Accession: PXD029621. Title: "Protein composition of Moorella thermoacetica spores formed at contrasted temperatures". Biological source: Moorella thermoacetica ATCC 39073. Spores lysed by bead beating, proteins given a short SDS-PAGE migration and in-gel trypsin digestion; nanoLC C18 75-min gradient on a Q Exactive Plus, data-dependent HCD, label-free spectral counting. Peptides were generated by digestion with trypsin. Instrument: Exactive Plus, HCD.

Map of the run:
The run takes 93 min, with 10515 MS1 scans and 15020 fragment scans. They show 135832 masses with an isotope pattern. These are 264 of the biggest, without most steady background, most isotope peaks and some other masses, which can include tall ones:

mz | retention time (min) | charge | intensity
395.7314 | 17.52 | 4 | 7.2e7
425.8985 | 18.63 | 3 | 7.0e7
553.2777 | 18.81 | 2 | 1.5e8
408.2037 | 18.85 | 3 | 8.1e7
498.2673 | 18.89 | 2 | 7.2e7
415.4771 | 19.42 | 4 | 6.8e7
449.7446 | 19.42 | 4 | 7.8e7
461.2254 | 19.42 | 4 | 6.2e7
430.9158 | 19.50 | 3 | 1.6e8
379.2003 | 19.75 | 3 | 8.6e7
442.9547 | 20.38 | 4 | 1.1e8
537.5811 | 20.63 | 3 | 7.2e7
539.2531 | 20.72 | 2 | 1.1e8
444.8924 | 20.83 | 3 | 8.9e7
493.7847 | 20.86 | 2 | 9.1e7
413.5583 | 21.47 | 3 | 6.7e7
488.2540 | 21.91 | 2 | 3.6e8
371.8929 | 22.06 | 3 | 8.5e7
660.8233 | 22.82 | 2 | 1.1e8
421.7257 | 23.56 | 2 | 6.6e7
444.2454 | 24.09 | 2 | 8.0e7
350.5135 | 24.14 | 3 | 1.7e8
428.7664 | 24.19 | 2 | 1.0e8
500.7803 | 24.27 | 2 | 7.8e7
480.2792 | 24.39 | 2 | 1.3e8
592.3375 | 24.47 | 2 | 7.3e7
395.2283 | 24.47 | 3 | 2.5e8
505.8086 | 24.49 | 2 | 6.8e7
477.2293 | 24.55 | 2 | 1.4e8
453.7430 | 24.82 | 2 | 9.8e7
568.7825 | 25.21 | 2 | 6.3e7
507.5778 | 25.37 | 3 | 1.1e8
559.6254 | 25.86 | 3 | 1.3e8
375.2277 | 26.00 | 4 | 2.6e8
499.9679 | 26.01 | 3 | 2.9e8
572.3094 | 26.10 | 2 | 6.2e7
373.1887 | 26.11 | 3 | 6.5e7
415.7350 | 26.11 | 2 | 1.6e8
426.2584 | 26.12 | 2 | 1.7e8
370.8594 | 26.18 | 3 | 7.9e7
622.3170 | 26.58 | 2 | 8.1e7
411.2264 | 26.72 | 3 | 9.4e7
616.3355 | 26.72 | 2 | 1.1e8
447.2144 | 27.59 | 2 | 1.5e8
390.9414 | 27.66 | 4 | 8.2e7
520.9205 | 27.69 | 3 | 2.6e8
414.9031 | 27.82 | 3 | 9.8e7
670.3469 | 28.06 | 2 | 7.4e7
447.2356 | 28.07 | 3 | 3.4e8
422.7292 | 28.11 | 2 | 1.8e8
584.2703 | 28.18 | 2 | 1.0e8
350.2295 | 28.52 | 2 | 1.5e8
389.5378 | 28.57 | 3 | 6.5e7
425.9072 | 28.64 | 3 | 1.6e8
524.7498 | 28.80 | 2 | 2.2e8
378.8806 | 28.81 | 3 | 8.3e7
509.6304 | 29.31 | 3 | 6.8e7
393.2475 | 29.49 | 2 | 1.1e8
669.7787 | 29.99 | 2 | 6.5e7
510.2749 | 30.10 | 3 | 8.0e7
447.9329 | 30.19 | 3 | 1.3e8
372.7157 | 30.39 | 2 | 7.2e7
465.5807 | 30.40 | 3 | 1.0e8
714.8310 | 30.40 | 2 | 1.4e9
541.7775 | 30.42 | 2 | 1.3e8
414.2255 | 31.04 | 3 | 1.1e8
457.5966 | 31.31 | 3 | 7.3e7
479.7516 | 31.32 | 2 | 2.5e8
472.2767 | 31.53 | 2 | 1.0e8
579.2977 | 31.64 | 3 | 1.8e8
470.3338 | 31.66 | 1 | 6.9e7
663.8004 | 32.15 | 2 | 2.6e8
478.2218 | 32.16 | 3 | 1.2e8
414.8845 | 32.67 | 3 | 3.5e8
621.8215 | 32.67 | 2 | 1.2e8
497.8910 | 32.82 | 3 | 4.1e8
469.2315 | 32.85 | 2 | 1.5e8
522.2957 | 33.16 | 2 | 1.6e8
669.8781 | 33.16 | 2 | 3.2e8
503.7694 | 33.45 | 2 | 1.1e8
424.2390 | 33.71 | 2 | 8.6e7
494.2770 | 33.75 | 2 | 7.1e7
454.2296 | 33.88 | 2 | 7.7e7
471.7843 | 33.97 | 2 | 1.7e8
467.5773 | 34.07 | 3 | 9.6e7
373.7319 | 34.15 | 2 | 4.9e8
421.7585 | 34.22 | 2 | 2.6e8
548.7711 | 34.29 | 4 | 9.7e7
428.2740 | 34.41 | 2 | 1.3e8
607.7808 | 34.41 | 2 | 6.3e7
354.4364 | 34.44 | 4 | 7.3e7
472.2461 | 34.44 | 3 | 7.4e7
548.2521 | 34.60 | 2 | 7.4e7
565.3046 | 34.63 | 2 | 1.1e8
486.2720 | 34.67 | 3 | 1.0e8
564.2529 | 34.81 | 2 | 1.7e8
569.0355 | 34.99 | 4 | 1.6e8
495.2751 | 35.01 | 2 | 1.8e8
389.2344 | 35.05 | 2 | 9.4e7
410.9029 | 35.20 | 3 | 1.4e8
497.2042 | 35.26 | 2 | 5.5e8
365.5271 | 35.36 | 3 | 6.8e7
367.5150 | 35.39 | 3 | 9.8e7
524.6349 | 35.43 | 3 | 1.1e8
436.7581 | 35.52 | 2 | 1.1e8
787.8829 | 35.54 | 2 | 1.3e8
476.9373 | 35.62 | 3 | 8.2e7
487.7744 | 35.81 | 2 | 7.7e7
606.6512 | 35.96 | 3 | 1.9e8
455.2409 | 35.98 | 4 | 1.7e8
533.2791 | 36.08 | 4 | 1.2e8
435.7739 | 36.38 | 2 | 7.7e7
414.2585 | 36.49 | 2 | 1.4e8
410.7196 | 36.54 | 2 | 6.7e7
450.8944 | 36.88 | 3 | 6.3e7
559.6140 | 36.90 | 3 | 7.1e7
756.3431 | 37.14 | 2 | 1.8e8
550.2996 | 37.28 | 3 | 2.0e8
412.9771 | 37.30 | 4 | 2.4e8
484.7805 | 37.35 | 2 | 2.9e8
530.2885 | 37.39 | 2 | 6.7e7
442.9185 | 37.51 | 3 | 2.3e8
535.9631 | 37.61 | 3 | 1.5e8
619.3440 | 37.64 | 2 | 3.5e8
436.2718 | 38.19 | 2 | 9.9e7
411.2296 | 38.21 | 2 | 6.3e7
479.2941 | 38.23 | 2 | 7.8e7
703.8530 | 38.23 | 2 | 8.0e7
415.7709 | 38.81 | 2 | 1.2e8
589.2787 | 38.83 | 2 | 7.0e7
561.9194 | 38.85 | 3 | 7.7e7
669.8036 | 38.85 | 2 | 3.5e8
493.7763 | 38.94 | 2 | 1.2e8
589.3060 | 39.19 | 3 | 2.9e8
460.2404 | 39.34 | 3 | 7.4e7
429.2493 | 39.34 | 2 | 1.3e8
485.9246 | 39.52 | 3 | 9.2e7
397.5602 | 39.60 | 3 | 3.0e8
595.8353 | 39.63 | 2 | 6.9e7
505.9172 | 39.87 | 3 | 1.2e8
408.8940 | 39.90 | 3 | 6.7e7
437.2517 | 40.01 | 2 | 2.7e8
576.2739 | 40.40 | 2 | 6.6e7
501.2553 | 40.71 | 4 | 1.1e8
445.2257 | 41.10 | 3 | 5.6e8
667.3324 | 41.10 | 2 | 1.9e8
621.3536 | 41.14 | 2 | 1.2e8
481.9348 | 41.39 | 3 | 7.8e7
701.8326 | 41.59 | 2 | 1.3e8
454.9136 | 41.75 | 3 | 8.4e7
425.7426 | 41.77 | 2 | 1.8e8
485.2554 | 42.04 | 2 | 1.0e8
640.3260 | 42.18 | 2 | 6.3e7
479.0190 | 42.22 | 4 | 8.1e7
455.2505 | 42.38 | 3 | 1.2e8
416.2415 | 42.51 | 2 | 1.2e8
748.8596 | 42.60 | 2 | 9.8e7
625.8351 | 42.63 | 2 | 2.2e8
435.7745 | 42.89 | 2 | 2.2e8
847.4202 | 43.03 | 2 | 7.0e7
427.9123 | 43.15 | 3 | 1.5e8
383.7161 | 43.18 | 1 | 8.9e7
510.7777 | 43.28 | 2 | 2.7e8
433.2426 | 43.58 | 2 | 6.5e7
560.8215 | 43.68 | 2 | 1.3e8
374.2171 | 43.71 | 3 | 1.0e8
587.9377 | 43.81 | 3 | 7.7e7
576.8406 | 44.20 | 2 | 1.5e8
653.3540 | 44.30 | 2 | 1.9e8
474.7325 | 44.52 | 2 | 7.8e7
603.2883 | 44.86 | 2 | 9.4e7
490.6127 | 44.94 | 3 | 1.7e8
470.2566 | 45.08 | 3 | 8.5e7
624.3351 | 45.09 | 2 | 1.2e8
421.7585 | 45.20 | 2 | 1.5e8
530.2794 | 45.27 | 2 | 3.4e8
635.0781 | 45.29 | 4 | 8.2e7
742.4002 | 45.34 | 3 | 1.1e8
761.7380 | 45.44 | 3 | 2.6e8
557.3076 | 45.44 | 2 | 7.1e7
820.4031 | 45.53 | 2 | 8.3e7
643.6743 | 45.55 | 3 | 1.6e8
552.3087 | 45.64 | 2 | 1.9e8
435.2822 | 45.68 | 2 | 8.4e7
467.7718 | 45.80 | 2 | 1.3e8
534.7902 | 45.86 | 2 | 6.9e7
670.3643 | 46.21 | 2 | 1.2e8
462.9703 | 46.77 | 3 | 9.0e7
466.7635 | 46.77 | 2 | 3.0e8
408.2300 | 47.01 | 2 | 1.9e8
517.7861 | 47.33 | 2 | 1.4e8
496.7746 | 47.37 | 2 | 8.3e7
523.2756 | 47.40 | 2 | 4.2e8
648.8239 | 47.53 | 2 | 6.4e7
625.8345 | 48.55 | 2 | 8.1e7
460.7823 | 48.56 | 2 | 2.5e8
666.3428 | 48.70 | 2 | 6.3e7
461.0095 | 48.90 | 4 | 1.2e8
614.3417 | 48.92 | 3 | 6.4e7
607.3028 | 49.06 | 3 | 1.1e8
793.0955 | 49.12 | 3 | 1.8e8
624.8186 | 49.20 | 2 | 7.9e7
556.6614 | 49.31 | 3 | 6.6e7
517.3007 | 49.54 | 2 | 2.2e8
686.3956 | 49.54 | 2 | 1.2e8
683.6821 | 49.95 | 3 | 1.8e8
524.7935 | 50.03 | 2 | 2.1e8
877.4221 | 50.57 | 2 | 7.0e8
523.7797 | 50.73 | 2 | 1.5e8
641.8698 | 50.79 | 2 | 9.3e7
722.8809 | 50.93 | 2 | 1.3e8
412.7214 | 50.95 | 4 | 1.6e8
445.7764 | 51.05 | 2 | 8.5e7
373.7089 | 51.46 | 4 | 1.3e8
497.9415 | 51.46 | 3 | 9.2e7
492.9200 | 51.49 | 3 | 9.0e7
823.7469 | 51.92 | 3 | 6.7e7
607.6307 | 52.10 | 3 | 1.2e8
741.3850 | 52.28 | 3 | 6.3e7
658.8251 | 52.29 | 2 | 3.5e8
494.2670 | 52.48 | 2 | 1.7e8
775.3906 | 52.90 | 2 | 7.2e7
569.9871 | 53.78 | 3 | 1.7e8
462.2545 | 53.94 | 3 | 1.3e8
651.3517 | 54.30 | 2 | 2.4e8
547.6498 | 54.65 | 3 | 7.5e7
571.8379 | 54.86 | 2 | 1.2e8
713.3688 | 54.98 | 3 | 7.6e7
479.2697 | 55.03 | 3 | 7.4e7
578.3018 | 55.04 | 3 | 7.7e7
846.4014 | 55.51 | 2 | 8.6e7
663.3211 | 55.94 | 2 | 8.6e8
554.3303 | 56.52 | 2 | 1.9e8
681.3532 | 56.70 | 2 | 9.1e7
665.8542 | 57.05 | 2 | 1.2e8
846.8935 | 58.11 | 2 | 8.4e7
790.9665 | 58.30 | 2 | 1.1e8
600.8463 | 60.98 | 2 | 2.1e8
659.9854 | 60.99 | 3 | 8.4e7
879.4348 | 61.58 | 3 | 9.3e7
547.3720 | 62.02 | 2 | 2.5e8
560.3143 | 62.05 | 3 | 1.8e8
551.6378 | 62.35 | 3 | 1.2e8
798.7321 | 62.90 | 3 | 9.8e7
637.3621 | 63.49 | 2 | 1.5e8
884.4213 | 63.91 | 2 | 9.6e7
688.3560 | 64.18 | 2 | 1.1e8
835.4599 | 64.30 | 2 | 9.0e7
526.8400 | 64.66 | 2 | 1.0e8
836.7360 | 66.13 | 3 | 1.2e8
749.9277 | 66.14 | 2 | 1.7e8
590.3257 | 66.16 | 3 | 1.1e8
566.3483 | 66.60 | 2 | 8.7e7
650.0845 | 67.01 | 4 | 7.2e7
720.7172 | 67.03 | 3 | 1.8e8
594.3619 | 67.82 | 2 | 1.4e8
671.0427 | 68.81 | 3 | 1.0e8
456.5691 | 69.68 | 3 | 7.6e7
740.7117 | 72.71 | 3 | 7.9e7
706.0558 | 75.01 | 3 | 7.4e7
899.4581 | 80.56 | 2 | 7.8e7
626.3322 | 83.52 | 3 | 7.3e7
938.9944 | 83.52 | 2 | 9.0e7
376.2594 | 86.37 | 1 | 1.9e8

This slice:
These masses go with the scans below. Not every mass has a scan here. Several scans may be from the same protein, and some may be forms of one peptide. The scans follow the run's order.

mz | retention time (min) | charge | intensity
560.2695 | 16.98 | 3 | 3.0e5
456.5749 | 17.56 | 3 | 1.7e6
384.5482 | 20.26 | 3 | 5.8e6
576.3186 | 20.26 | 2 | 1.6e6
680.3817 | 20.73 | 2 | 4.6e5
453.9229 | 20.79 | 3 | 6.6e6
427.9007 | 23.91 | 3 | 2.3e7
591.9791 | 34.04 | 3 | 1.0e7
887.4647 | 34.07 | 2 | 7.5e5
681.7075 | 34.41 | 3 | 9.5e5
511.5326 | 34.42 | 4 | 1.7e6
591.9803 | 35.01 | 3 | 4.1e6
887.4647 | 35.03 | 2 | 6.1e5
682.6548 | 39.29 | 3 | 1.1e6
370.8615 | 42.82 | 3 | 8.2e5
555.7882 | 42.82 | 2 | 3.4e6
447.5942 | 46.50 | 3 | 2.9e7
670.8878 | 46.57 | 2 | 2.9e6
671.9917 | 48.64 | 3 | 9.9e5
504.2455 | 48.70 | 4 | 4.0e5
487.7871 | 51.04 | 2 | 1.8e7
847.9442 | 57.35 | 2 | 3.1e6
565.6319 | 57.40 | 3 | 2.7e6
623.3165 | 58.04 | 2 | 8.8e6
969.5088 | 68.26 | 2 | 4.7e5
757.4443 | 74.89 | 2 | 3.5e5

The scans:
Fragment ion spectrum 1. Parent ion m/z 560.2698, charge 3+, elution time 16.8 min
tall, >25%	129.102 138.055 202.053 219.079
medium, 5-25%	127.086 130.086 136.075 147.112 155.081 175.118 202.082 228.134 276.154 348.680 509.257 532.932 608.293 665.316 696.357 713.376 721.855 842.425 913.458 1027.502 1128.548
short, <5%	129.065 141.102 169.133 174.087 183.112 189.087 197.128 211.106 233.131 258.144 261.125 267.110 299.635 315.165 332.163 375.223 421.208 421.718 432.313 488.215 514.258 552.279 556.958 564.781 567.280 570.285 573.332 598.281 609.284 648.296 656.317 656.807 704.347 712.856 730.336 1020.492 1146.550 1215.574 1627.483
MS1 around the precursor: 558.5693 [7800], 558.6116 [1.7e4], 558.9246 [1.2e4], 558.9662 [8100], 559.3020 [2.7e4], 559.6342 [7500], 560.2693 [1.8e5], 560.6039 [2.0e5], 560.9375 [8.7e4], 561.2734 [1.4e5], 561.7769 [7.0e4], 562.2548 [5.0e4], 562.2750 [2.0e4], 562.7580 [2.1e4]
Likeliest peptide: no peptide assigned

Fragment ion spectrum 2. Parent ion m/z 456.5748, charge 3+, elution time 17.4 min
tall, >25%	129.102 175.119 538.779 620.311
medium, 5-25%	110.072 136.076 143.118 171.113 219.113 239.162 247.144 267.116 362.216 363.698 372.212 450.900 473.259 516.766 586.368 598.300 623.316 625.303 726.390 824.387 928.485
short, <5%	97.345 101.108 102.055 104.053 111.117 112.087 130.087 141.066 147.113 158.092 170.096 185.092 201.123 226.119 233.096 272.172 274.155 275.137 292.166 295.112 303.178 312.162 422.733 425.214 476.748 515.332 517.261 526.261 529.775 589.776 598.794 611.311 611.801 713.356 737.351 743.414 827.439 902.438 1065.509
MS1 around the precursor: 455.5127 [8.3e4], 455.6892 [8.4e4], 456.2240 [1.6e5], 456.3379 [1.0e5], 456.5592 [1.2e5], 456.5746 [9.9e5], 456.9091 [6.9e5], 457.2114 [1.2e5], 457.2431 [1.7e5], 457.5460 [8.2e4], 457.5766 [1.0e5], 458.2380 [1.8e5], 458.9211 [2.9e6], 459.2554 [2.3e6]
Likeliest peptide: KYMTTPSRVER (prob. 99%)
Annotated peaks:
m/z 101.108: a1
m/z 102.055: imm. E
m/z 104.053: imm. M
m/z 112.087: imm. R-NH3
m/z 136.076: imm. Y
m/z 158.092: y1-NH3
m/z 175.119: y1
m/z 185.092: int PS
m/z 233.096: int MT
m/z 267.116: int YM-CO
m/z 274.155: b2-H2O
m/z 275.137: b2-NH3
m/z 292.166: b2
m/z 295.112: int YM
m/z 363.698: y6-NH3²⁺
m/z 372.212: y6²⁺
m/z 422.733: y7²⁺
m/z 450.900: prec-NH3³⁺
m/z 473.259: y8²⁺
m/z 529.775: y9-H2O²⁺
m/z 538.779: y9²⁺
m/z 611.311: y10-H2O²⁺
m/z 611.801: y10-NH3²⁺
m/z 620.311: y10²⁺
m/z 625.303: b5
m/z 726.390: y6-NH3
m/z 743.414: y6
m/z 827.439: y7-NH3
m/z 928.485: y8-NH3

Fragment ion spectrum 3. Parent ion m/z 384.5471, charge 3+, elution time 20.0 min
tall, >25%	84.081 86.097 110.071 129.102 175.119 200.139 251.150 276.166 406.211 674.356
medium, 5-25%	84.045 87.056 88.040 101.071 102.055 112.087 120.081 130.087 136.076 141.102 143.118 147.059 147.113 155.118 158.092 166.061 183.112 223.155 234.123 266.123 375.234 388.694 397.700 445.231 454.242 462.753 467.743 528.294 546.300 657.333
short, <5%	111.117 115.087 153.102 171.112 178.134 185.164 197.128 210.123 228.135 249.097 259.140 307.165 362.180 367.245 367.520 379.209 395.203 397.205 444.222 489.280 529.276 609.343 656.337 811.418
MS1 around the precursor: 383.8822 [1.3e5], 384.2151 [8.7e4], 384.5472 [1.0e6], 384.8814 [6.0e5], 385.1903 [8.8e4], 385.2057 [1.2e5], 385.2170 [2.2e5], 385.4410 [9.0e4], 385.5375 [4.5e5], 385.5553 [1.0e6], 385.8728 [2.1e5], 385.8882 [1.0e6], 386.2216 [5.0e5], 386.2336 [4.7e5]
Likeliest peptide: NILHQGNVTR (prob. 99%)
Annotated peaks:
m/z 84.045: imm. Q-NH3
m/z 86.097: imm. L/I
m/z 87.056: a1
m/z 101.071: imm. Q
m/z 110.071: imm. H
m/z 112.087: imm. R-NH3
m/z 158.092: y1-NH3
m/z 175.119: y1
m/z 200.139: a2
m/z 210.123: b2-H2O
m/z 223.155: int LH-CO
m/z 228.135: b2
m/z 251.150: int LH
m/z 259.140: y2-NH3
m/z 266.123: int HQ
m/z 276.166: y2
m/z 375.234: y3
m/z 379.209: int LHQ
m/z 397.205: y7-H2O²⁺
m/z 397.700: y7-NH3²⁺
m/z 406.211: y7²⁺
m/z 454.242: y8-NH3²⁺
m/z 462.753: y8²⁺
m/z 489.280: y4
m/z 528.294: y5-H2O
m/z 529.276: y5-NH3
m/z 546.300: y5
m/z 657.333: y6-NH3
m/z 674.356: y6
m/z 811.418: y7

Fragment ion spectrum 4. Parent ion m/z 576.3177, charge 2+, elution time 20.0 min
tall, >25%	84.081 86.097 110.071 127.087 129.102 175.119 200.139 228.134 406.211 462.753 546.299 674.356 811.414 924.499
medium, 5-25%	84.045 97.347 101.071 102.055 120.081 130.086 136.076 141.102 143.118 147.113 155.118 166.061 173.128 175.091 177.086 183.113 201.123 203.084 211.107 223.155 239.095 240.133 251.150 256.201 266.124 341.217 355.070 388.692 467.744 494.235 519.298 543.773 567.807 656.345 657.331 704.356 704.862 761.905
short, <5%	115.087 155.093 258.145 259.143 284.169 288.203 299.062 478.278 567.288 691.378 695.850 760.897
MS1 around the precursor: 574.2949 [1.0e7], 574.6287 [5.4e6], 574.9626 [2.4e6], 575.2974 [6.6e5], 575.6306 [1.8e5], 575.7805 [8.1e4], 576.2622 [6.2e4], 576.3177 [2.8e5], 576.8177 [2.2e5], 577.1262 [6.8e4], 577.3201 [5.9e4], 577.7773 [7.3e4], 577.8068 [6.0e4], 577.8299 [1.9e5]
Same neutral mass as scan 3, in a different charge state and at about the same time. Shared peaks include that scan's b2, y1, y5, y6, y7, y7²⁺ and y8²⁺.
Likeliest peptide: NILHQGNVTR (prob. 99%)
Annotated peaks:
m/z 84.045: imm. Q-NH3
m/z 86.097: imm. L/I
m/z 101.071: imm. Q
m/z 110.071: imm. H
m/z 173.128: int VT-CO
m/z 175.119: y1
m/z 183.113: int VT-H2O
m/z 200.139: a2
m/z 201.123: int VT
m/z 211.107: b2-NH3
m/z 223.155: int LH-CO
m/z 228.134: b2
m/z 251.150: int LH
m/z 259.143: y2-NH3
m/z 266.124: int HQ
m/z 341.217: b3
m/z 406.211: y7²⁺
m/z 462.753: y8²⁺
m/z 478.278: b4
m/z 519.298: y9²⁺
m/z 546.299: y5
m/z 567.807: prec-NH3²⁺
m/z 656.345: y6-H2O
m/z 657.331: y6-NH3
m/z 674.356: y6
m/z 811.414: y7
m/z 924.499: y8

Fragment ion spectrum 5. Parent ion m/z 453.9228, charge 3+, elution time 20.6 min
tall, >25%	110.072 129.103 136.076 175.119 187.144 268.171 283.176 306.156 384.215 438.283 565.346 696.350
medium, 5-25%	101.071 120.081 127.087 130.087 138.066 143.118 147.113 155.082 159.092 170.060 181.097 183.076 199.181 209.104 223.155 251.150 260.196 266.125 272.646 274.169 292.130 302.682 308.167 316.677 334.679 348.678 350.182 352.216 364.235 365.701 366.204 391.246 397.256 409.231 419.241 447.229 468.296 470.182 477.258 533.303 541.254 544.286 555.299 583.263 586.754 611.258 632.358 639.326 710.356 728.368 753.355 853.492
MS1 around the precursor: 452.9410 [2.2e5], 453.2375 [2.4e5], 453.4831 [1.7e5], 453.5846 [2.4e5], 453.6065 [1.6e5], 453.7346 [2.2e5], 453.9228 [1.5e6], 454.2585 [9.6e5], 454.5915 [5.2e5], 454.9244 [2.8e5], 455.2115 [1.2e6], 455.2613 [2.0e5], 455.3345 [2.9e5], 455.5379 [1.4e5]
Likeliest peptide: IIHQM(ox)GVPAHIK (prob. 99%)
Annotated peaks:
m/z 101.071: imm. Q
m/z 110.072: imm. H
m/z 129.103: y1-H2O
m/z 130.087: y1-NH3
m/z 147.113: y1
m/z 199.181: a2
m/z 260.196: y2
m/z 283.176: y5²⁺
m/z 306.156: int PAH
m/z 348.678: b6²⁺
m/z 364.235: b3
m/z 397.256: y3
m/z 419.241: int PAHI
m/z 468.296: y4
m/z 470.182: int HQM(ox)G
m/z 565.346: y5
m/z 639.326: b5
m/z 696.350: b6

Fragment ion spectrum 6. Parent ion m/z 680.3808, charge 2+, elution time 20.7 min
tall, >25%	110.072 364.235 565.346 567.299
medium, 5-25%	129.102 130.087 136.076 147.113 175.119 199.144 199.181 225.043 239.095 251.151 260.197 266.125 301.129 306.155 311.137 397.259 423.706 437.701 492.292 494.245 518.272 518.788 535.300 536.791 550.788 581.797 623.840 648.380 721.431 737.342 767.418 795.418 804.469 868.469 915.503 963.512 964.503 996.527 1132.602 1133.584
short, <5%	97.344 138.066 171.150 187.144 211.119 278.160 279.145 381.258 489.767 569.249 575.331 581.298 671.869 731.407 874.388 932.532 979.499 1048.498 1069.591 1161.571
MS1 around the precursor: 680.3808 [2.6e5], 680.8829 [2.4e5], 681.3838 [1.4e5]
The same neutral mass as scan 5, at another charge and at about the same time. The peaks in common include scan 5's b3, y1, y2, y3 and y5.
Likeliest peptide: IIHQM(ox)GVPAHIK (prob. 99%)
Annotated peaks:
m/z 110.072: imm. H
m/z 129.102: y1-H2O
m/z 130.087: y1-NH3
m/z 147.113: y1
m/z 199.181: a2
m/z 251.151: int IH
m/z 260.197: y2
m/z 266.125: int HQ
m/z 306.155: int PAH
m/z 364.235: b3
m/z 397.259: y3
m/z 492.292: b4
m/z 535.300: y10-CH4SO²⁺
m/z 550.788: b10²⁺
m/z 565.346: y5
m/z 567.299: y10²⁺
m/z 575.331: b5-CH4SO
m/z 623.840: y11²⁺
m/z 648.380: prec-CH4SO²⁺
m/z 671.869: prec-NH3²⁺
m/z 721.431: y7
m/z 767.418: a7
m/z 795.418: b7
m/z 804.469: y8-CH4SO
m/z 868.469: y8
m/z 932.532: y9-CH4SO
m/z 963.512: b9
m/z 979.499: y9-NH3
m/z 996.527: y9
m/z 1069.591: y10-CH4SO
m/z 1133.584: y10

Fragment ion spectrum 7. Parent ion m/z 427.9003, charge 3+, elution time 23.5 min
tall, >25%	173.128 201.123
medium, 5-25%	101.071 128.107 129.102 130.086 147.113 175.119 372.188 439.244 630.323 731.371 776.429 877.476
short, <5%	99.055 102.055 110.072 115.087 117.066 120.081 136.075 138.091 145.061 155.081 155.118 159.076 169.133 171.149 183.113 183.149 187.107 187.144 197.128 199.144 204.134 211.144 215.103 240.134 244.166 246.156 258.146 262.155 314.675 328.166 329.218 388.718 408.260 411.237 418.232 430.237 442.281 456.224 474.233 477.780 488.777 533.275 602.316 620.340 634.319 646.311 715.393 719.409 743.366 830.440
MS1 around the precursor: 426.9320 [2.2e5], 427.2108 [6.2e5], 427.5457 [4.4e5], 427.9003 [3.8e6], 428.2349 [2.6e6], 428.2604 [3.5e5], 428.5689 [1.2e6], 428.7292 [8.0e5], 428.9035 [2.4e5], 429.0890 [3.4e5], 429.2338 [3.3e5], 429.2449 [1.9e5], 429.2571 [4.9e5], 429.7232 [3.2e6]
Likeliest peptide: no reliable match

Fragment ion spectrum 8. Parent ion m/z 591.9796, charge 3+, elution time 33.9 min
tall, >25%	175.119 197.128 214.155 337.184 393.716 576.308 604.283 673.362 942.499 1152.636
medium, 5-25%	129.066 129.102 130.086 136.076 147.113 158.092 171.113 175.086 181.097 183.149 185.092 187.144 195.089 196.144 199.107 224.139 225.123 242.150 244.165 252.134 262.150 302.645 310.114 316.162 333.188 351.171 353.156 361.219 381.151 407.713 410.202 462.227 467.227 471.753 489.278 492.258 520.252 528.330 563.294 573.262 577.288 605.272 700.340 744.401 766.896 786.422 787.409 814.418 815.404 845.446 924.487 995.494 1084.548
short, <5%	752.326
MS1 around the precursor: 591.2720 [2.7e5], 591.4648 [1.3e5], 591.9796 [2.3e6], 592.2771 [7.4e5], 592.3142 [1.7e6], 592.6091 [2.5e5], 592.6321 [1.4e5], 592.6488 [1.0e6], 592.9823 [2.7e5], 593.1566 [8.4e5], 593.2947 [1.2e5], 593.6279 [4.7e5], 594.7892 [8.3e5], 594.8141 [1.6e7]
Likeliest peptide: QLAN(deam)GHPLPTAPSQVSR (prob. 90%)
Annotated peaks:
m/z 158.092: y1-NH3
m/z 171.113: int PT-CO
m/z 175.119: y1
m/z 181.097: int PT-H2O
m/z 185.092: int PS
m/z 195.089: int GH
m/z 199.107: int PT
m/z 214.155: a2
m/z 224.139: b2-H2O
m/z 225.123: b2-NH3
m/z 242.150: b2
m/z 262.150: y2
m/z 302.645: b6-H2O²⁺
m/z 310.114: int N(deam)GH
m/z 337.184: y6²⁺
m/z 351.171: b7-H2O²⁺
m/z 361.219: y3
m/z 381.151: int AN(deam)GH
m/z 407.713: b8-H2O²⁺
m/z 410.202: b4-H2O
m/z 467.227: b5-H2O
m/z 471.753: y9²⁺
m/z 489.278: y4
m/z 576.308: y5
m/z 604.283: b6-H2O
m/z 605.272: b6-NH3
m/z 673.362: y6
m/z 744.401: y7
m/z 766.896: y15²⁺
m/z 814.418: b8-H2O
m/z 815.404: b8-NH3
m/z 845.446: y8
m/z 924.487: y9-H2O
m/z 942.499: y9
m/z 1084.548: b11-NH3
m/z 1152.636: y11

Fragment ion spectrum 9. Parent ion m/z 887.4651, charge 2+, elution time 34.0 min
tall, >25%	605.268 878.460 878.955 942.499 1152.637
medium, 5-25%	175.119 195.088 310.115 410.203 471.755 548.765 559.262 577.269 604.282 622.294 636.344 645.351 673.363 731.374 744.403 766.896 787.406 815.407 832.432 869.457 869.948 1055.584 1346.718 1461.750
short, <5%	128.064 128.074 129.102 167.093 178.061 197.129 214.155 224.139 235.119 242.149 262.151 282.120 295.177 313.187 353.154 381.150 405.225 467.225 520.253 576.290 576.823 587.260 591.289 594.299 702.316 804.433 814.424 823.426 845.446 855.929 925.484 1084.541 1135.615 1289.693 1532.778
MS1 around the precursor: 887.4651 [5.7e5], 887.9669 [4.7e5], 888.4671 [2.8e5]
Same neutral mass as scan 8, at another charge and at about the same time. Shared peaks include scan 8's y2, y6, y7, y8, y9, y9²⁺, y11 and y15²⁺.
Likeliest peptide: QLAN(deam)GHPLPTAPSQVSR (prob. 99%)
Annotated peaks:
m/z 167.093: int GH-CO
m/z 175.119: y1
m/z 195.088: int GH
m/z 214.155: a2
m/z 224.139: b2-H2O
m/z 235.119: int HP
m/z 242.149: b2
m/z 262.151: y2
m/z 295.177: b3-H2O
m/z 310.115: int N(deam)GH
m/z 313.187: b3
m/z 381.150: int AN(deam)GH
m/z 405.225: int GHPL
m/z 410.203: b4-H2O
m/z 467.225: b5-H2O
m/z 471.755: y9²⁺
m/z 576.823: y11²⁺
m/z 594.299: a6
m/z 604.282: b6-H2O
m/z 605.268: b6-NH3
m/z 622.294: b6
m/z 636.344: y12-H2O²⁺
m/z 645.351: y12²⁺
m/z 673.363: y6
m/z 702.316: b7-NH3
m/z 731.374: y14²⁺
m/z 744.403: y7
m/z 766.896: y15²⁺
m/z 804.433: a8
m/z 814.424: b8-H2O
m/z 815.407: b8-NH3
m/z 832.432: b8
m/z 845.446: y8
m/z 878.460: prec-H2O²⁺
m/z 878.955: prec-NH3²⁺
m/z 942.499: y9
m/z 1055.584: y10
m/z 1084.541: b11-NH3
m/z 1135.615: y11-NH3
m/z 1152.637: y11
m/z 1289.693: y12
m/z 1346.718: y13
m/z 1461.750: y14
m/z 1532.778: y15

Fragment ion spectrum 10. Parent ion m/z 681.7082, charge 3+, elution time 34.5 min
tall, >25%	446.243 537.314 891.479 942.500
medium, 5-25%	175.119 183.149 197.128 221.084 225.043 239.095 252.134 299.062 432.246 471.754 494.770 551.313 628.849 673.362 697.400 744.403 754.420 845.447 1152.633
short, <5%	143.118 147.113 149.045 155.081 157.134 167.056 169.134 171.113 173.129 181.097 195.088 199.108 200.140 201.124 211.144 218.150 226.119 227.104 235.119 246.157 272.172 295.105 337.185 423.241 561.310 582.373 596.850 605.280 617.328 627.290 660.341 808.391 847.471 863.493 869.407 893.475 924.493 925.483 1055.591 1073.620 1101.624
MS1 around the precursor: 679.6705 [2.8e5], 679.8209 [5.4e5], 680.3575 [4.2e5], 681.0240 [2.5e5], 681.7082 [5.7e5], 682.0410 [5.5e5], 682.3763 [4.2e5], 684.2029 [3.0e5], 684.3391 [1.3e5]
Relative to scan 8, the neutral mass is about 269.19 Da heavier. The peaks in common include that scan's y1, y6, y6²⁺, y7, y8, y9, y9²⁺ and y11.
Likeliest peptide: LRQLAN(deam)GHPLPTAPSQVSR (prob. 98%)
Annotated peaks:
m/z 171.113: int PT-CO
m/z 175.119: y1
m/z 181.097: int PT-H2O
m/z 183.149: int PL-CO
m/z 195.088: int GH
m/z 199.108: int PT
m/z 211.144: int PL
m/z 235.119: int HP
m/z 337.185: y6²⁺
m/z 446.243: b8²⁺
m/z 471.754: y9²⁺
m/z 494.770: b9²⁺
m/z 551.313: b10²⁺
m/z 582.373: b5
m/z 673.362: y6
m/z 697.400: b6
m/z 744.403: y7
m/z 754.420: b7
m/z 845.447: y8
m/z 891.479: b8
m/z 924.493: y9-H2O
m/z 925.483: y9-NH3
m/z 942.500: y9
m/z 1055.591: y10
m/z 1073.620: a10
m/z 1101.624: b10
m/z 1152.633: y11

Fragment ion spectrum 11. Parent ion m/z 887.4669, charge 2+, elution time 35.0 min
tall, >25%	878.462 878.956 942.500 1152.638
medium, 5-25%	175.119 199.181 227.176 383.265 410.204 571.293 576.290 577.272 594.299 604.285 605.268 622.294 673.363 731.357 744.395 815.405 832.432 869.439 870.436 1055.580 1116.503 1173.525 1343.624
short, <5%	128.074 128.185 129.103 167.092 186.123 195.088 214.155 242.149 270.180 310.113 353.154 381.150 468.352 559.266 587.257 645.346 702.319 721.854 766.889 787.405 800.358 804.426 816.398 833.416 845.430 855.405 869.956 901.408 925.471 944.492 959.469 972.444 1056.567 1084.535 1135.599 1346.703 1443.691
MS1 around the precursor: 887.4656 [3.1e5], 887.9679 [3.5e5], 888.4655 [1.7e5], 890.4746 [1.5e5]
Same neutral mass as scan 8, in a different charge state. Recurring here: scan 8's b2, y1, y6, y7, y9, y11 and y15²⁺.
Likeliest peptide: QLAN(deam)GHPLPTAPSQVSR (prob. 98%)
Annotated peaks:
m/z 167.092: int GH-CO
m/z 175.119: y1
m/z 195.088: int GH
m/z 214.155: a2
m/z 242.149: b2
m/z 310.113: int N(deam)GH
m/z 381.150: int AN(deam)GH
m/z 410.204: b4-H2O
m/z 594.299: a6
m/z 604.285: b6-H2O
m/z 605.268: b6-NH3
m/z 622.294: b6
m/z 645.346: y12²⁺
m/z 673.363: y6
m/z 702.319: b7-NH3
m/z 744.395: y7
m/z 766.889: y15²⁺
m/z 815.405: b8-NH3
m/z 832.432: b8
m/z 878.462: prec-H2O²⁺
m/z 878.956: prec-NH3²⁺
m/z 925.471: y9-NH3
m/z 942.500: y9
m/z 1055.580: y10
m/z 1084.535: b11-NH3
m/z 1135.599: y11-NH3
m/z 1152.638: y11
m/z 1346.703: y13

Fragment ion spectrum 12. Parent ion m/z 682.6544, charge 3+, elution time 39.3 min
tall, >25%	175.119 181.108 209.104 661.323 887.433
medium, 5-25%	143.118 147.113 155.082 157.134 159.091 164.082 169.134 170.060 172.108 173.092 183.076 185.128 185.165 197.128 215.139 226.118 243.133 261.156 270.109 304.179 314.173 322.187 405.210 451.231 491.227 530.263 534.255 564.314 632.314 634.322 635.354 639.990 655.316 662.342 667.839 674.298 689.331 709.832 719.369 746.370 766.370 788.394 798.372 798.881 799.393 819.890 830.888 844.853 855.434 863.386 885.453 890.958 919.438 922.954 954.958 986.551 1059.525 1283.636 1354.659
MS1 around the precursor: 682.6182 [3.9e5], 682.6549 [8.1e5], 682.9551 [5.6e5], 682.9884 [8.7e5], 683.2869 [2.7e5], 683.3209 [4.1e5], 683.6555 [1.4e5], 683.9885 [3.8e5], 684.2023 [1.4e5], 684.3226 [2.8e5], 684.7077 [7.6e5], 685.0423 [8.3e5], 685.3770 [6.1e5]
Likeliest peptide: HAIELAWDRGNVEM(ox)M(ox)NK (prob. 99%)
Annotated peaks:
m/z 147.113: y1
m/z 159.091: imm. W
m/z 181.108: a2
m/z 209.104: b2
m/z 226.118: b4²⁺
m/z 261.156: y2
m/z 304.179: b3-H2O
m/z 314.173: int AIE
m/z 322.187: b3
m/z 451.231: b4
m/z 491.227: y4-CH4SO
m/z 564.314: b5
m/z 632.314: b11²⁺
m/z 635.354: b6
m/z 661.323: prec-CH4SO³⁺
m/z 746.370: b13²⁺
m/z 766.370: y13-CH4SO²⁺
m/z 798.372: y13²⁺
m/z 819.890: b14²⁺
m/z 887.433: y15-CH4SO²⁺
m/z 919.438: y15²⁺
m/z 922.954: y16-CH4SO²⁺
m/z 954.958: y16²⁺

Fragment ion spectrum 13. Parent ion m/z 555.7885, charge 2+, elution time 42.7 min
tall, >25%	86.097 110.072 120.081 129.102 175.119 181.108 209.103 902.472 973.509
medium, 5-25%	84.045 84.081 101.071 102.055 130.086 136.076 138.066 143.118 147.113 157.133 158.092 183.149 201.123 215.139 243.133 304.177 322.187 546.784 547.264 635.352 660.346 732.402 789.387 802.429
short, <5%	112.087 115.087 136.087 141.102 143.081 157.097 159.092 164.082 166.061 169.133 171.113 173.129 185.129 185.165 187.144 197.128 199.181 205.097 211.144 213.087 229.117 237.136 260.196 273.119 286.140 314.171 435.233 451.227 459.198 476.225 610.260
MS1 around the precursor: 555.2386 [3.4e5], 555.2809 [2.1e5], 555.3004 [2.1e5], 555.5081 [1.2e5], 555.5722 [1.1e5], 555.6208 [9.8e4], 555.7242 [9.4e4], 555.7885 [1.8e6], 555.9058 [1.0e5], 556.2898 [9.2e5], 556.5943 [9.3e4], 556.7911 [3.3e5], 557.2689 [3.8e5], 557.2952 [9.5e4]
Against scan 12, this peptide measures about 935.38 Da lighter. Shared peaks include that scan's b2, b3, b4 and b6.
Likeliest peptide: HAIELAWDR (prob. 99%)
Annotated peaks:
m/z 84.045: imm. E-H2O
m/z 86.097: imm. L/I
m/z 102.055: imm. E
m/z 110.072: imm. H
m/z 112.087: imm. R-NH3
m/z 157.133: int AI-CO
m/z 158.092: y1-NH3
m/z 159.092: imm. W
m/z 175.119: y1
m/z 181.108: a2
m/z 185.129: int AI
m/z 209.103: b2
m/z 215.139: int IE-CO
m/z 243.133: int IE
m/z 273.119: y2-NH3
m/z 304.177: b3-H2O
m/z 314.171: int AIE
m/z 322.187: b3
m/z 451.227: b4
m/z 459.198: y3-NH3
m/z 476.225: y3
m/z 546.784: prec-H2O²⁺
m/z 547.264: y4
m/z 635.352: b6
m/z 660.346: y5
m/z 789.387: y6
m/z 902.472: y7
m/z 973.509: y8

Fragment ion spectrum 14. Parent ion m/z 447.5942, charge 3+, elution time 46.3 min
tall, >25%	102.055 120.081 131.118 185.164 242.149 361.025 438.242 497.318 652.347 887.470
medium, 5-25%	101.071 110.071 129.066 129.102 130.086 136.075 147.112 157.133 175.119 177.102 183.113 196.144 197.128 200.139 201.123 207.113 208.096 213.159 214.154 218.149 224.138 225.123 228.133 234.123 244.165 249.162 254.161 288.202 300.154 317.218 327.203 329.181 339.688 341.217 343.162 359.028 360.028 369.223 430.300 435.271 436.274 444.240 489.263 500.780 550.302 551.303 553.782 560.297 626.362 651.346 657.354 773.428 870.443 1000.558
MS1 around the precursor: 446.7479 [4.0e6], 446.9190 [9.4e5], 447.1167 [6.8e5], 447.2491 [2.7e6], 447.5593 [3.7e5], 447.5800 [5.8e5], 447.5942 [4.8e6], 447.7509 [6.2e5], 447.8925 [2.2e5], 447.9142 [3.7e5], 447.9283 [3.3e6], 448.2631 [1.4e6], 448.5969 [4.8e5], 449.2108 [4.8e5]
Likeliest peptide: LQVLNFEPRPK (prob. 99%)
Annotated peaks:
m/z 101.071: imm. Q
m/z 102.055: imm. E
m/z 120.081: imm. F
m/z 129.102: y1-H2O
m/z 130.086: y1-NH3
m/z 147.112: y1
m/z 214.154: a2
m/z 224.138: b2-H2O
m/z 225.123: b2-NH3
m/z 242.149: b2
m/z 244.165: y2
m/z 249.162: y4²⁺
m/z 327.203: int VLN
m/z 341.217: b3
m/z 444.240: y7²⁺
m/z 497.318: y4
m/z 500.780: y8²⁺
m/z 626.362: y5
m/z 773.428: y6
m/z 870.443: y7-NH3
m/z 887.470: y7
m/z 1000.558: y8

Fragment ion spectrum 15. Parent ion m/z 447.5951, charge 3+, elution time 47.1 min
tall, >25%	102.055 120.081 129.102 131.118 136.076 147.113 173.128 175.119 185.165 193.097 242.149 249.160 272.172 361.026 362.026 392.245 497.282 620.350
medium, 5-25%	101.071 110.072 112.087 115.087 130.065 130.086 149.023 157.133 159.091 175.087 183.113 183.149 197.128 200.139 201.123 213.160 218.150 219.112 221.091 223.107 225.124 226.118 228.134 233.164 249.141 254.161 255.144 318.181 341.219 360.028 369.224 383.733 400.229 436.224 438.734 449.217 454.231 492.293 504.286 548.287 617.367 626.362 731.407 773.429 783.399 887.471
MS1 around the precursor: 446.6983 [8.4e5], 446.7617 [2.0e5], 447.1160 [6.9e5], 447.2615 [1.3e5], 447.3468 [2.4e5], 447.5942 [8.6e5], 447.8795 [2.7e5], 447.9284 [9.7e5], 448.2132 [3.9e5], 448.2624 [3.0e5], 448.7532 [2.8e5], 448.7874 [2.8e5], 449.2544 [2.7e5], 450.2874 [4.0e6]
The same precursor as scan 14. Recurring here: scan 14's b2, b3, y1, y4²⁺, y5, y6 and y7.
Likeliest peptide: LQVLNFEPRPK (prob. 98%)
Annotated peaks:
m/z 101.071: imm. Q
m/z 102.055: imm. E
m/z 112.087: imm. R-NH3
m/z 120.081: imm. F
m/z 129.102: y1-H2O
m/z 130.086: y1-NH3
m/z 147.113: y1
m/z 225.124: b2-NH3
m/z 242.149: b2
m/z 249.160: y4²⁺
m/z 341.219: b3
m/z 626.362: y5
m/z 773.429: y6
m/z 887.471: y7

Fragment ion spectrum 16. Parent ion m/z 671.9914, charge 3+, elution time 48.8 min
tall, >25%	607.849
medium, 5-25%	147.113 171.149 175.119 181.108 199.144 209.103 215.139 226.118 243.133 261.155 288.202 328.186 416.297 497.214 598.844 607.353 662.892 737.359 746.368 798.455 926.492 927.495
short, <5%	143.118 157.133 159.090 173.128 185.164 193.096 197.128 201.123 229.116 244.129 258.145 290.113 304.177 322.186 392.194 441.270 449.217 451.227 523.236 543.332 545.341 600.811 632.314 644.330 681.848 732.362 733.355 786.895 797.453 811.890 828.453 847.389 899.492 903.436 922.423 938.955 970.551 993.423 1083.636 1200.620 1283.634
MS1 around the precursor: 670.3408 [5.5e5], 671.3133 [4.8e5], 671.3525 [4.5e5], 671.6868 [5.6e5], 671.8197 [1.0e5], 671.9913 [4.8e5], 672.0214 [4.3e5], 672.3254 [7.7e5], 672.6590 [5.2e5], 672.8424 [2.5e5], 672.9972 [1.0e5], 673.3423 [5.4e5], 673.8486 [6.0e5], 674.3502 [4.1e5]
Against scan 12, the neutral mass is about 31.99 Da lighter. The peaks in common include scan 12's b2, b3, b4, b4²⁺, b11²⁺, b13²⁺, y1 and y2. Shifted by that mass, divided by the ion's charge: scan 12's y15²⁺ to 903.436, y16²⁺ to 938.955.
Likeliest peptide: HAIELAWDRGNVEMMNK (prob. 99%)
Annotated peaks:
m/z 147.113: y1
m/z 159.090: imm. W
m/z 181.108: a2
m/z 209.103: b2
m/z 226.118: b4²⁺
m/z 244.129: y2-NH3
m/z 261.155: y2
m/z 304.177: b3-H2O
m/z 322.186: b3
m/z 392.194: y3
m/z 451.227: b4
m/z 523.236: y4
m/z 632.314: b11²⁺
m/z 681.848: b12²⁺
m/z 737.359: b13-H2O²⁺
m/z 746.368: b13²⁺
m/z 811.890: b14²⁺
m/z 903.436: y15²⁺
m/z 938.955: y16²⁺

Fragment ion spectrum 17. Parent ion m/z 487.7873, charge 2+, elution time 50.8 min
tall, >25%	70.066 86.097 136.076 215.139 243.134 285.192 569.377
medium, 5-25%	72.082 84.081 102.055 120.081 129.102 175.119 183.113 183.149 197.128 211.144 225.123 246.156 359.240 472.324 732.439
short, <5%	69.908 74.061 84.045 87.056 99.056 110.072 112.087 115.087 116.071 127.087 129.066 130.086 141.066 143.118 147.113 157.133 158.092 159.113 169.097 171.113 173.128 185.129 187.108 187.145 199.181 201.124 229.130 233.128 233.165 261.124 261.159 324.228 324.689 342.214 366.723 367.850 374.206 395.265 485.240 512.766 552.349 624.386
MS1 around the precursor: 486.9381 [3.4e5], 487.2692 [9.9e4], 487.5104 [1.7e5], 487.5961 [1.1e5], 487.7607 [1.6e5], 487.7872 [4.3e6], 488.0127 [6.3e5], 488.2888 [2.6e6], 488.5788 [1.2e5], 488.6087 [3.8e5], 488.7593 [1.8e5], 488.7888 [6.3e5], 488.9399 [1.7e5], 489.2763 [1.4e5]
Likeliest peptide: ELYPLIAR (prob. 99%)
Annotated peaks:
m/z 70.066: imm. P
m/z 84.045: imm. E-H2O
m/z 86.097: imm. L/I
m/z 102.055: a1
m/z 112.087: imm. R-NH3
m/z 136.076: imm. Y
m/z 157.133: int IA-CO
m/z 158.092: y1-NH3
m/z 175.119: y1
m/z 183.149: int PL-CO
m/z 185.129: int IA
m/z 211.144: int PL
m/z 215.139: a2
m/z 225.123: b2-H2O
m/z 229.130: y2-NH3
m/z 233.128: int YP-CO
m/z 243.134: b2
m/z 246.156: y2
m/z 261.124: int YP
m/z 285.192: y5²⁺
m/z 324.228: int PLI
m/z 342.214: y3-NH3
m/z 359.240: y3
m/z 366.723: y6²⁺
m/z 374.206: int LYP
m/z 395.265: int PLIA
m/z 472.324: y4
m/z 485.240: b4-H2O
m/z 552.349: y5-NH3
m/z 569.377: y5
m/z 732.439: y6

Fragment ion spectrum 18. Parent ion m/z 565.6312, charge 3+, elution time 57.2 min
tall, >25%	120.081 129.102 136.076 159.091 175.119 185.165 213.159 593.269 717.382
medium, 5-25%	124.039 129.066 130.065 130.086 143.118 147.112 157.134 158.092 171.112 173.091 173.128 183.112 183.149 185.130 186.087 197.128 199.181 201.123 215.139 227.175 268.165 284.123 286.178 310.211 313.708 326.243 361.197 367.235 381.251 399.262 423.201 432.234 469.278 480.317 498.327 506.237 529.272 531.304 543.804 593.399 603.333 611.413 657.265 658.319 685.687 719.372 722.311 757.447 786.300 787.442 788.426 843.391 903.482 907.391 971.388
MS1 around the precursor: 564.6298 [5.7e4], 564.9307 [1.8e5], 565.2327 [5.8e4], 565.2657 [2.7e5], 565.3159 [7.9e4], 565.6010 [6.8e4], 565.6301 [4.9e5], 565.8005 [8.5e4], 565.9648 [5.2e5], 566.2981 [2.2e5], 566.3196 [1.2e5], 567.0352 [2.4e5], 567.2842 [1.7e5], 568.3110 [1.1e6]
Likeliest peptide: IVILTALGQESM(ox)TM(ox)R (prob. 99%)
Annotated peaks:
m/z 158.092: y1-NH3
m/z 175.119: y1
m/z 185.165: a2
m/z 213.159: b2
m/z 268.165: int LTA-H2O
m/z 286.178: int LTA
m/z 326.243: b3
m/z 399.262: int ILTA
m/z 423.201: y3
m/z 506.237: y4-CH4SO
m/z 593.269: y5-CH4SO
m/z 593.399: b6-H2O
m/z 611.413: b6
m/z 657.265: y5
m/z 722.311: y6-CH4SO
m/z 907.391: y8-CH4SO
m/z 971.388: y8

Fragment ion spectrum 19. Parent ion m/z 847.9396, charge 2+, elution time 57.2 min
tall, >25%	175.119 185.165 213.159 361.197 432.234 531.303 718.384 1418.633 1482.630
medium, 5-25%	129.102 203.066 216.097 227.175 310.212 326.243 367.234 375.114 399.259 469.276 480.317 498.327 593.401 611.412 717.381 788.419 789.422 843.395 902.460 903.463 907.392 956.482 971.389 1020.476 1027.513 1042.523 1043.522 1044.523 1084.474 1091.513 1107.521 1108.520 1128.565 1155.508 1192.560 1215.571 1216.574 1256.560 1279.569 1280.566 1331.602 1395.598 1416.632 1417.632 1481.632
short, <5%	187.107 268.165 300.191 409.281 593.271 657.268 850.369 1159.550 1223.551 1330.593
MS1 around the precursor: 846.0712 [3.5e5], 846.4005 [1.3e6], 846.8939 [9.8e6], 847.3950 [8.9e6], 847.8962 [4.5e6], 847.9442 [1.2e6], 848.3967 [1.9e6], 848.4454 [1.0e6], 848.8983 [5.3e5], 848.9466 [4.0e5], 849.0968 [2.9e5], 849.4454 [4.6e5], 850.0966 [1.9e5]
Same neutral mass as scan 18, in a different charge state and at about the same time. Recurring here: that scan's b2, b3, b6, y1, y5 and y8.
Likeliest peptide: IVILTALGQESM(ox)TM(ox)R (prob. 90%)
Annotated peaks:
m/z 175.119: y1
m/z 185.165: a2
m/z 213.159: b2
m/z 326.243: b3
m/z 399.259: int ILTA
m/z 593.271: y5-CH4SO
m/z 593.401: b6-H2O
m/z 611.412: b6
m/z 657.268: y5
m/z 850.369: y7-CH4SO
m/z 907.392: y8-CH4SO
m/z 971.389: y8
m/z 1020.476: y9-CH4SO
m/z 1084.474: y9
m/z 1091.513: y10-CH4SO
m/z 1155.508: y10
m/z 1192.560: y11-CH4SO
m/z 1256.560: y11

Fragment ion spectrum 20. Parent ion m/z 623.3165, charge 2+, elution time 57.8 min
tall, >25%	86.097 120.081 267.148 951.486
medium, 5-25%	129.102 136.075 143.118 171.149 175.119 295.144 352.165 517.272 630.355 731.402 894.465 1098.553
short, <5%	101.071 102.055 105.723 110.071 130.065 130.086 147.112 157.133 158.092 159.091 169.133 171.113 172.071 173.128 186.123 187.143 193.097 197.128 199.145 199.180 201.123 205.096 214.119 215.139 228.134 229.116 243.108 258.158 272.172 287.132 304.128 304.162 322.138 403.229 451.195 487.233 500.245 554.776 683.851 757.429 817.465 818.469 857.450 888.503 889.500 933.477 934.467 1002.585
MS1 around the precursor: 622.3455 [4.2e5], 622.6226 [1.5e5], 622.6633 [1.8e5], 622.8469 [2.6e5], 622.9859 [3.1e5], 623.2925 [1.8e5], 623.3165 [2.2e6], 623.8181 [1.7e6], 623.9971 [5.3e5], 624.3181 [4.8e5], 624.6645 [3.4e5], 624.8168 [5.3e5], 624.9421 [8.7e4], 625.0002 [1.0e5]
Likeliest peptide: FFGYTINVER (prob. 99%)
Annotated peaks:
m/z 86.097: imm. L/I
m/z 102.055: imm. E
m/z 120.081: imm. F
m/z 136.075: imm. Y
m/z 158.092: y1-NH3
m/z 175.119: y1
m/z 186.123: int NV-CO
m/z 187.143: int TI-CO
m/z 197.128: int TI-H2O
m/z 201.123: int VE-CO
m/z 205.096: int FG
m/z 214.119: int NV
m/z 215.139: int TI
m/z 228.134: int IN
m/z 229.116: int VE
m/z 267.148: a2
m/z 287.132: y2-NH3
m/z 295.144: b2
m/z 304.128: int GYT-H2O
m/z 304.162: y2
m/z 322.138: int GYT
m/z 352.165: b3
m/z 403.229: y3
m/z 500.245: y4-NH3
m/z 517.272: y4
m/z 630.355: y5
m/z 731.402: y6
m/z 894.465: y7
m/z 933.477: y8-H2O
m/z 934.467: y8-NH3
m/z 951.486: y8
m/z 1098.553: y9

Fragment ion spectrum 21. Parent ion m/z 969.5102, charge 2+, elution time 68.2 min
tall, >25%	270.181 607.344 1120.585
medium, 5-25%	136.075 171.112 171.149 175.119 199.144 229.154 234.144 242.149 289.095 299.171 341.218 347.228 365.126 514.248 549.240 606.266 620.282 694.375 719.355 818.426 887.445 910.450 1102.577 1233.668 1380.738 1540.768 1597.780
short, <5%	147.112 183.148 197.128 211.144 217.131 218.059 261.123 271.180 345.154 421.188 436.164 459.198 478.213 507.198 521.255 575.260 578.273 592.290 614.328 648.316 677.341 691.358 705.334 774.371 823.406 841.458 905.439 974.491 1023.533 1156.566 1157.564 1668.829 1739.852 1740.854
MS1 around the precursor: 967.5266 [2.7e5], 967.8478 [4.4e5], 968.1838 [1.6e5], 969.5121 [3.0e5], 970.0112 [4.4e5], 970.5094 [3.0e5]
Likeliest peptide: VVAAGC(cam)FLPLSESPYLSK (prob. 99%)
Annotated peaks:
m/z 136.075: imm. Y
m/z 147.112: y1
m/z 171.112: int VA
m/z 171.149: a2
m/z 183.148: int LP-CO
m/z 199.144: b2
m/z 211.144: int LP
m/z 218.059: int GC(cam)
m/z 234.144: y2
m/z 242.149: int VAA
m/z 261.123: int PY
m/z 270.181: b3
m/z 289.095: int AGC(cam)
m/z 299.171: int VAAG
m/z 341.218: b4
m/z 347.228: y3
m/z 365.126: int GC(cam)F
m/z 421.188: int C(cam)FL
m/z 436.164: int AGC(cam)F
m/z 478.213: int GC(cam)FL
m/z 514.248: int PLSES
m/z 607.344: y5
m/z 677.341: a7
m/z 694.375: y6
m/z 705.334: b7
m/z 818.426: b8
m/z 910.450: y8
m/z 1023.533: y9
m/z 1102.577: y10-H2O
m/z 1120.585: y10
m/z 1233.668: y11
m/z 1380.738: y12
m/z 1540.768: y13
m/z 1597.780: y14
m/z 1668.829: y15
m/z 1739.852: y16
m/z 1740.854: y16 M+1

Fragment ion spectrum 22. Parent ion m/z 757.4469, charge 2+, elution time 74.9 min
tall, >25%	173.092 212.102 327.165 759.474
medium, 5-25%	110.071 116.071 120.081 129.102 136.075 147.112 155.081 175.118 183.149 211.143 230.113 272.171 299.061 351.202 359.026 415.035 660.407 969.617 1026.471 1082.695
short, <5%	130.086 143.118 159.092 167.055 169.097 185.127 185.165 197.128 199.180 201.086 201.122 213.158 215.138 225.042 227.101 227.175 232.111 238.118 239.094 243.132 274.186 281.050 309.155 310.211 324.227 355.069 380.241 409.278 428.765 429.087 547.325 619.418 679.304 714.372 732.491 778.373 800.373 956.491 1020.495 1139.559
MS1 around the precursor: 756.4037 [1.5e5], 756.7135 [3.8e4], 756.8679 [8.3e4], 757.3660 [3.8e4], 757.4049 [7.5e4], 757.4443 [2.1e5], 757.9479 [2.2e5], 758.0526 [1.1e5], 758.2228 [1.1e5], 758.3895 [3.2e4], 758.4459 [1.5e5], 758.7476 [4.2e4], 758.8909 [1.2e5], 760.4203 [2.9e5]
Likeliest peptide: unassigned

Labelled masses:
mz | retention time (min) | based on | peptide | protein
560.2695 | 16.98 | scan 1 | unlabelled | -
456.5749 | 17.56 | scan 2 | KYMTTPSRVER | spo0A
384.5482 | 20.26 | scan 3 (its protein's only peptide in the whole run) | NILHQGNVTR | DUF4342 domain-containing protein (Q2RKV7) (rests on one peptide)
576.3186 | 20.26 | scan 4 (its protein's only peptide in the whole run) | NILHQGNVTR | DUF4342 domain-containing protein (Q2RKV7) (rests on one peptide)
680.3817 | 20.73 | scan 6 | IIHQM(ox)GVPAHIK | spo0A
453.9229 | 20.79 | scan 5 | IIHQM(ox)GVPAHIK | spo0A
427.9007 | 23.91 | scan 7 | unlabelled | -
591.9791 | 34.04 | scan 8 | QLAN(deam)GHPLPTAPSQVSR | spo0A
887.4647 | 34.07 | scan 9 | QLAN(deam)GHPLPTAPSQVSR | spo0A
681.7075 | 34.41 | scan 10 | LRQLAN(deam)GHPLPTAPSQVSR | spo0A
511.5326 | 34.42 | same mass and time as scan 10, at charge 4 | LRQLAN(deam)GHPLPTAPSQVSR | spo0A
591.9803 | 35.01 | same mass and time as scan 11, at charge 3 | QLAN(deam)GHPLPTAPSQVSR | spo0A
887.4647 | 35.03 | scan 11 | QLAN(deam)GHPLPTAPSQVSR | spo0A
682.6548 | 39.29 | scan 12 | HAIELAWDRGNVEM(ox)M(ox)NK | spo0A
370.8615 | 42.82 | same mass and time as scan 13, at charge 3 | HAIELAWDR | spo0A
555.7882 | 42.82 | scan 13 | HAIELAWDR | spo0A
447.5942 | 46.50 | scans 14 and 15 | LQVLNFEPRPK | spo0A
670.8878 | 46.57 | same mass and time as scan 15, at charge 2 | LQVLNFEPRPK | spo0A
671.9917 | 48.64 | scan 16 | HAIELAWDRGNVEMMNK | spo0A
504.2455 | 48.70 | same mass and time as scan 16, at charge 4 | HAIELAWDRGNVEMMNK | spo0A
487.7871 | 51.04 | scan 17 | ELYPLIAR | spo0A
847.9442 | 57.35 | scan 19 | IVILTALGQESM(ox)TM(ox)R | spo0A
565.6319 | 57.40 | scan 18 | IVILTALGQESM(ox)TM(ox)R | spo0A
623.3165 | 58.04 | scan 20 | FFGYTINVER | spo0A
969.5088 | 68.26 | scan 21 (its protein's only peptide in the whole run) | VVAAGC(cam)FLPLSESPYLSK | dacA (rests on one peptide)
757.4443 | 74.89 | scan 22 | unlabelled | -

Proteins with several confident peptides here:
- Scans 2, 5, 6, 8, 9, 10, 11, 12, 13, 14, 15, 16, 17, 18, 19 and 20: 10 peptides of Stage 0 sporulation protein A homolog (spo0A, P52941). These scans cover residues 71-96, 119-137, 149-160, 185-203 and 207-233 of its 256 residues.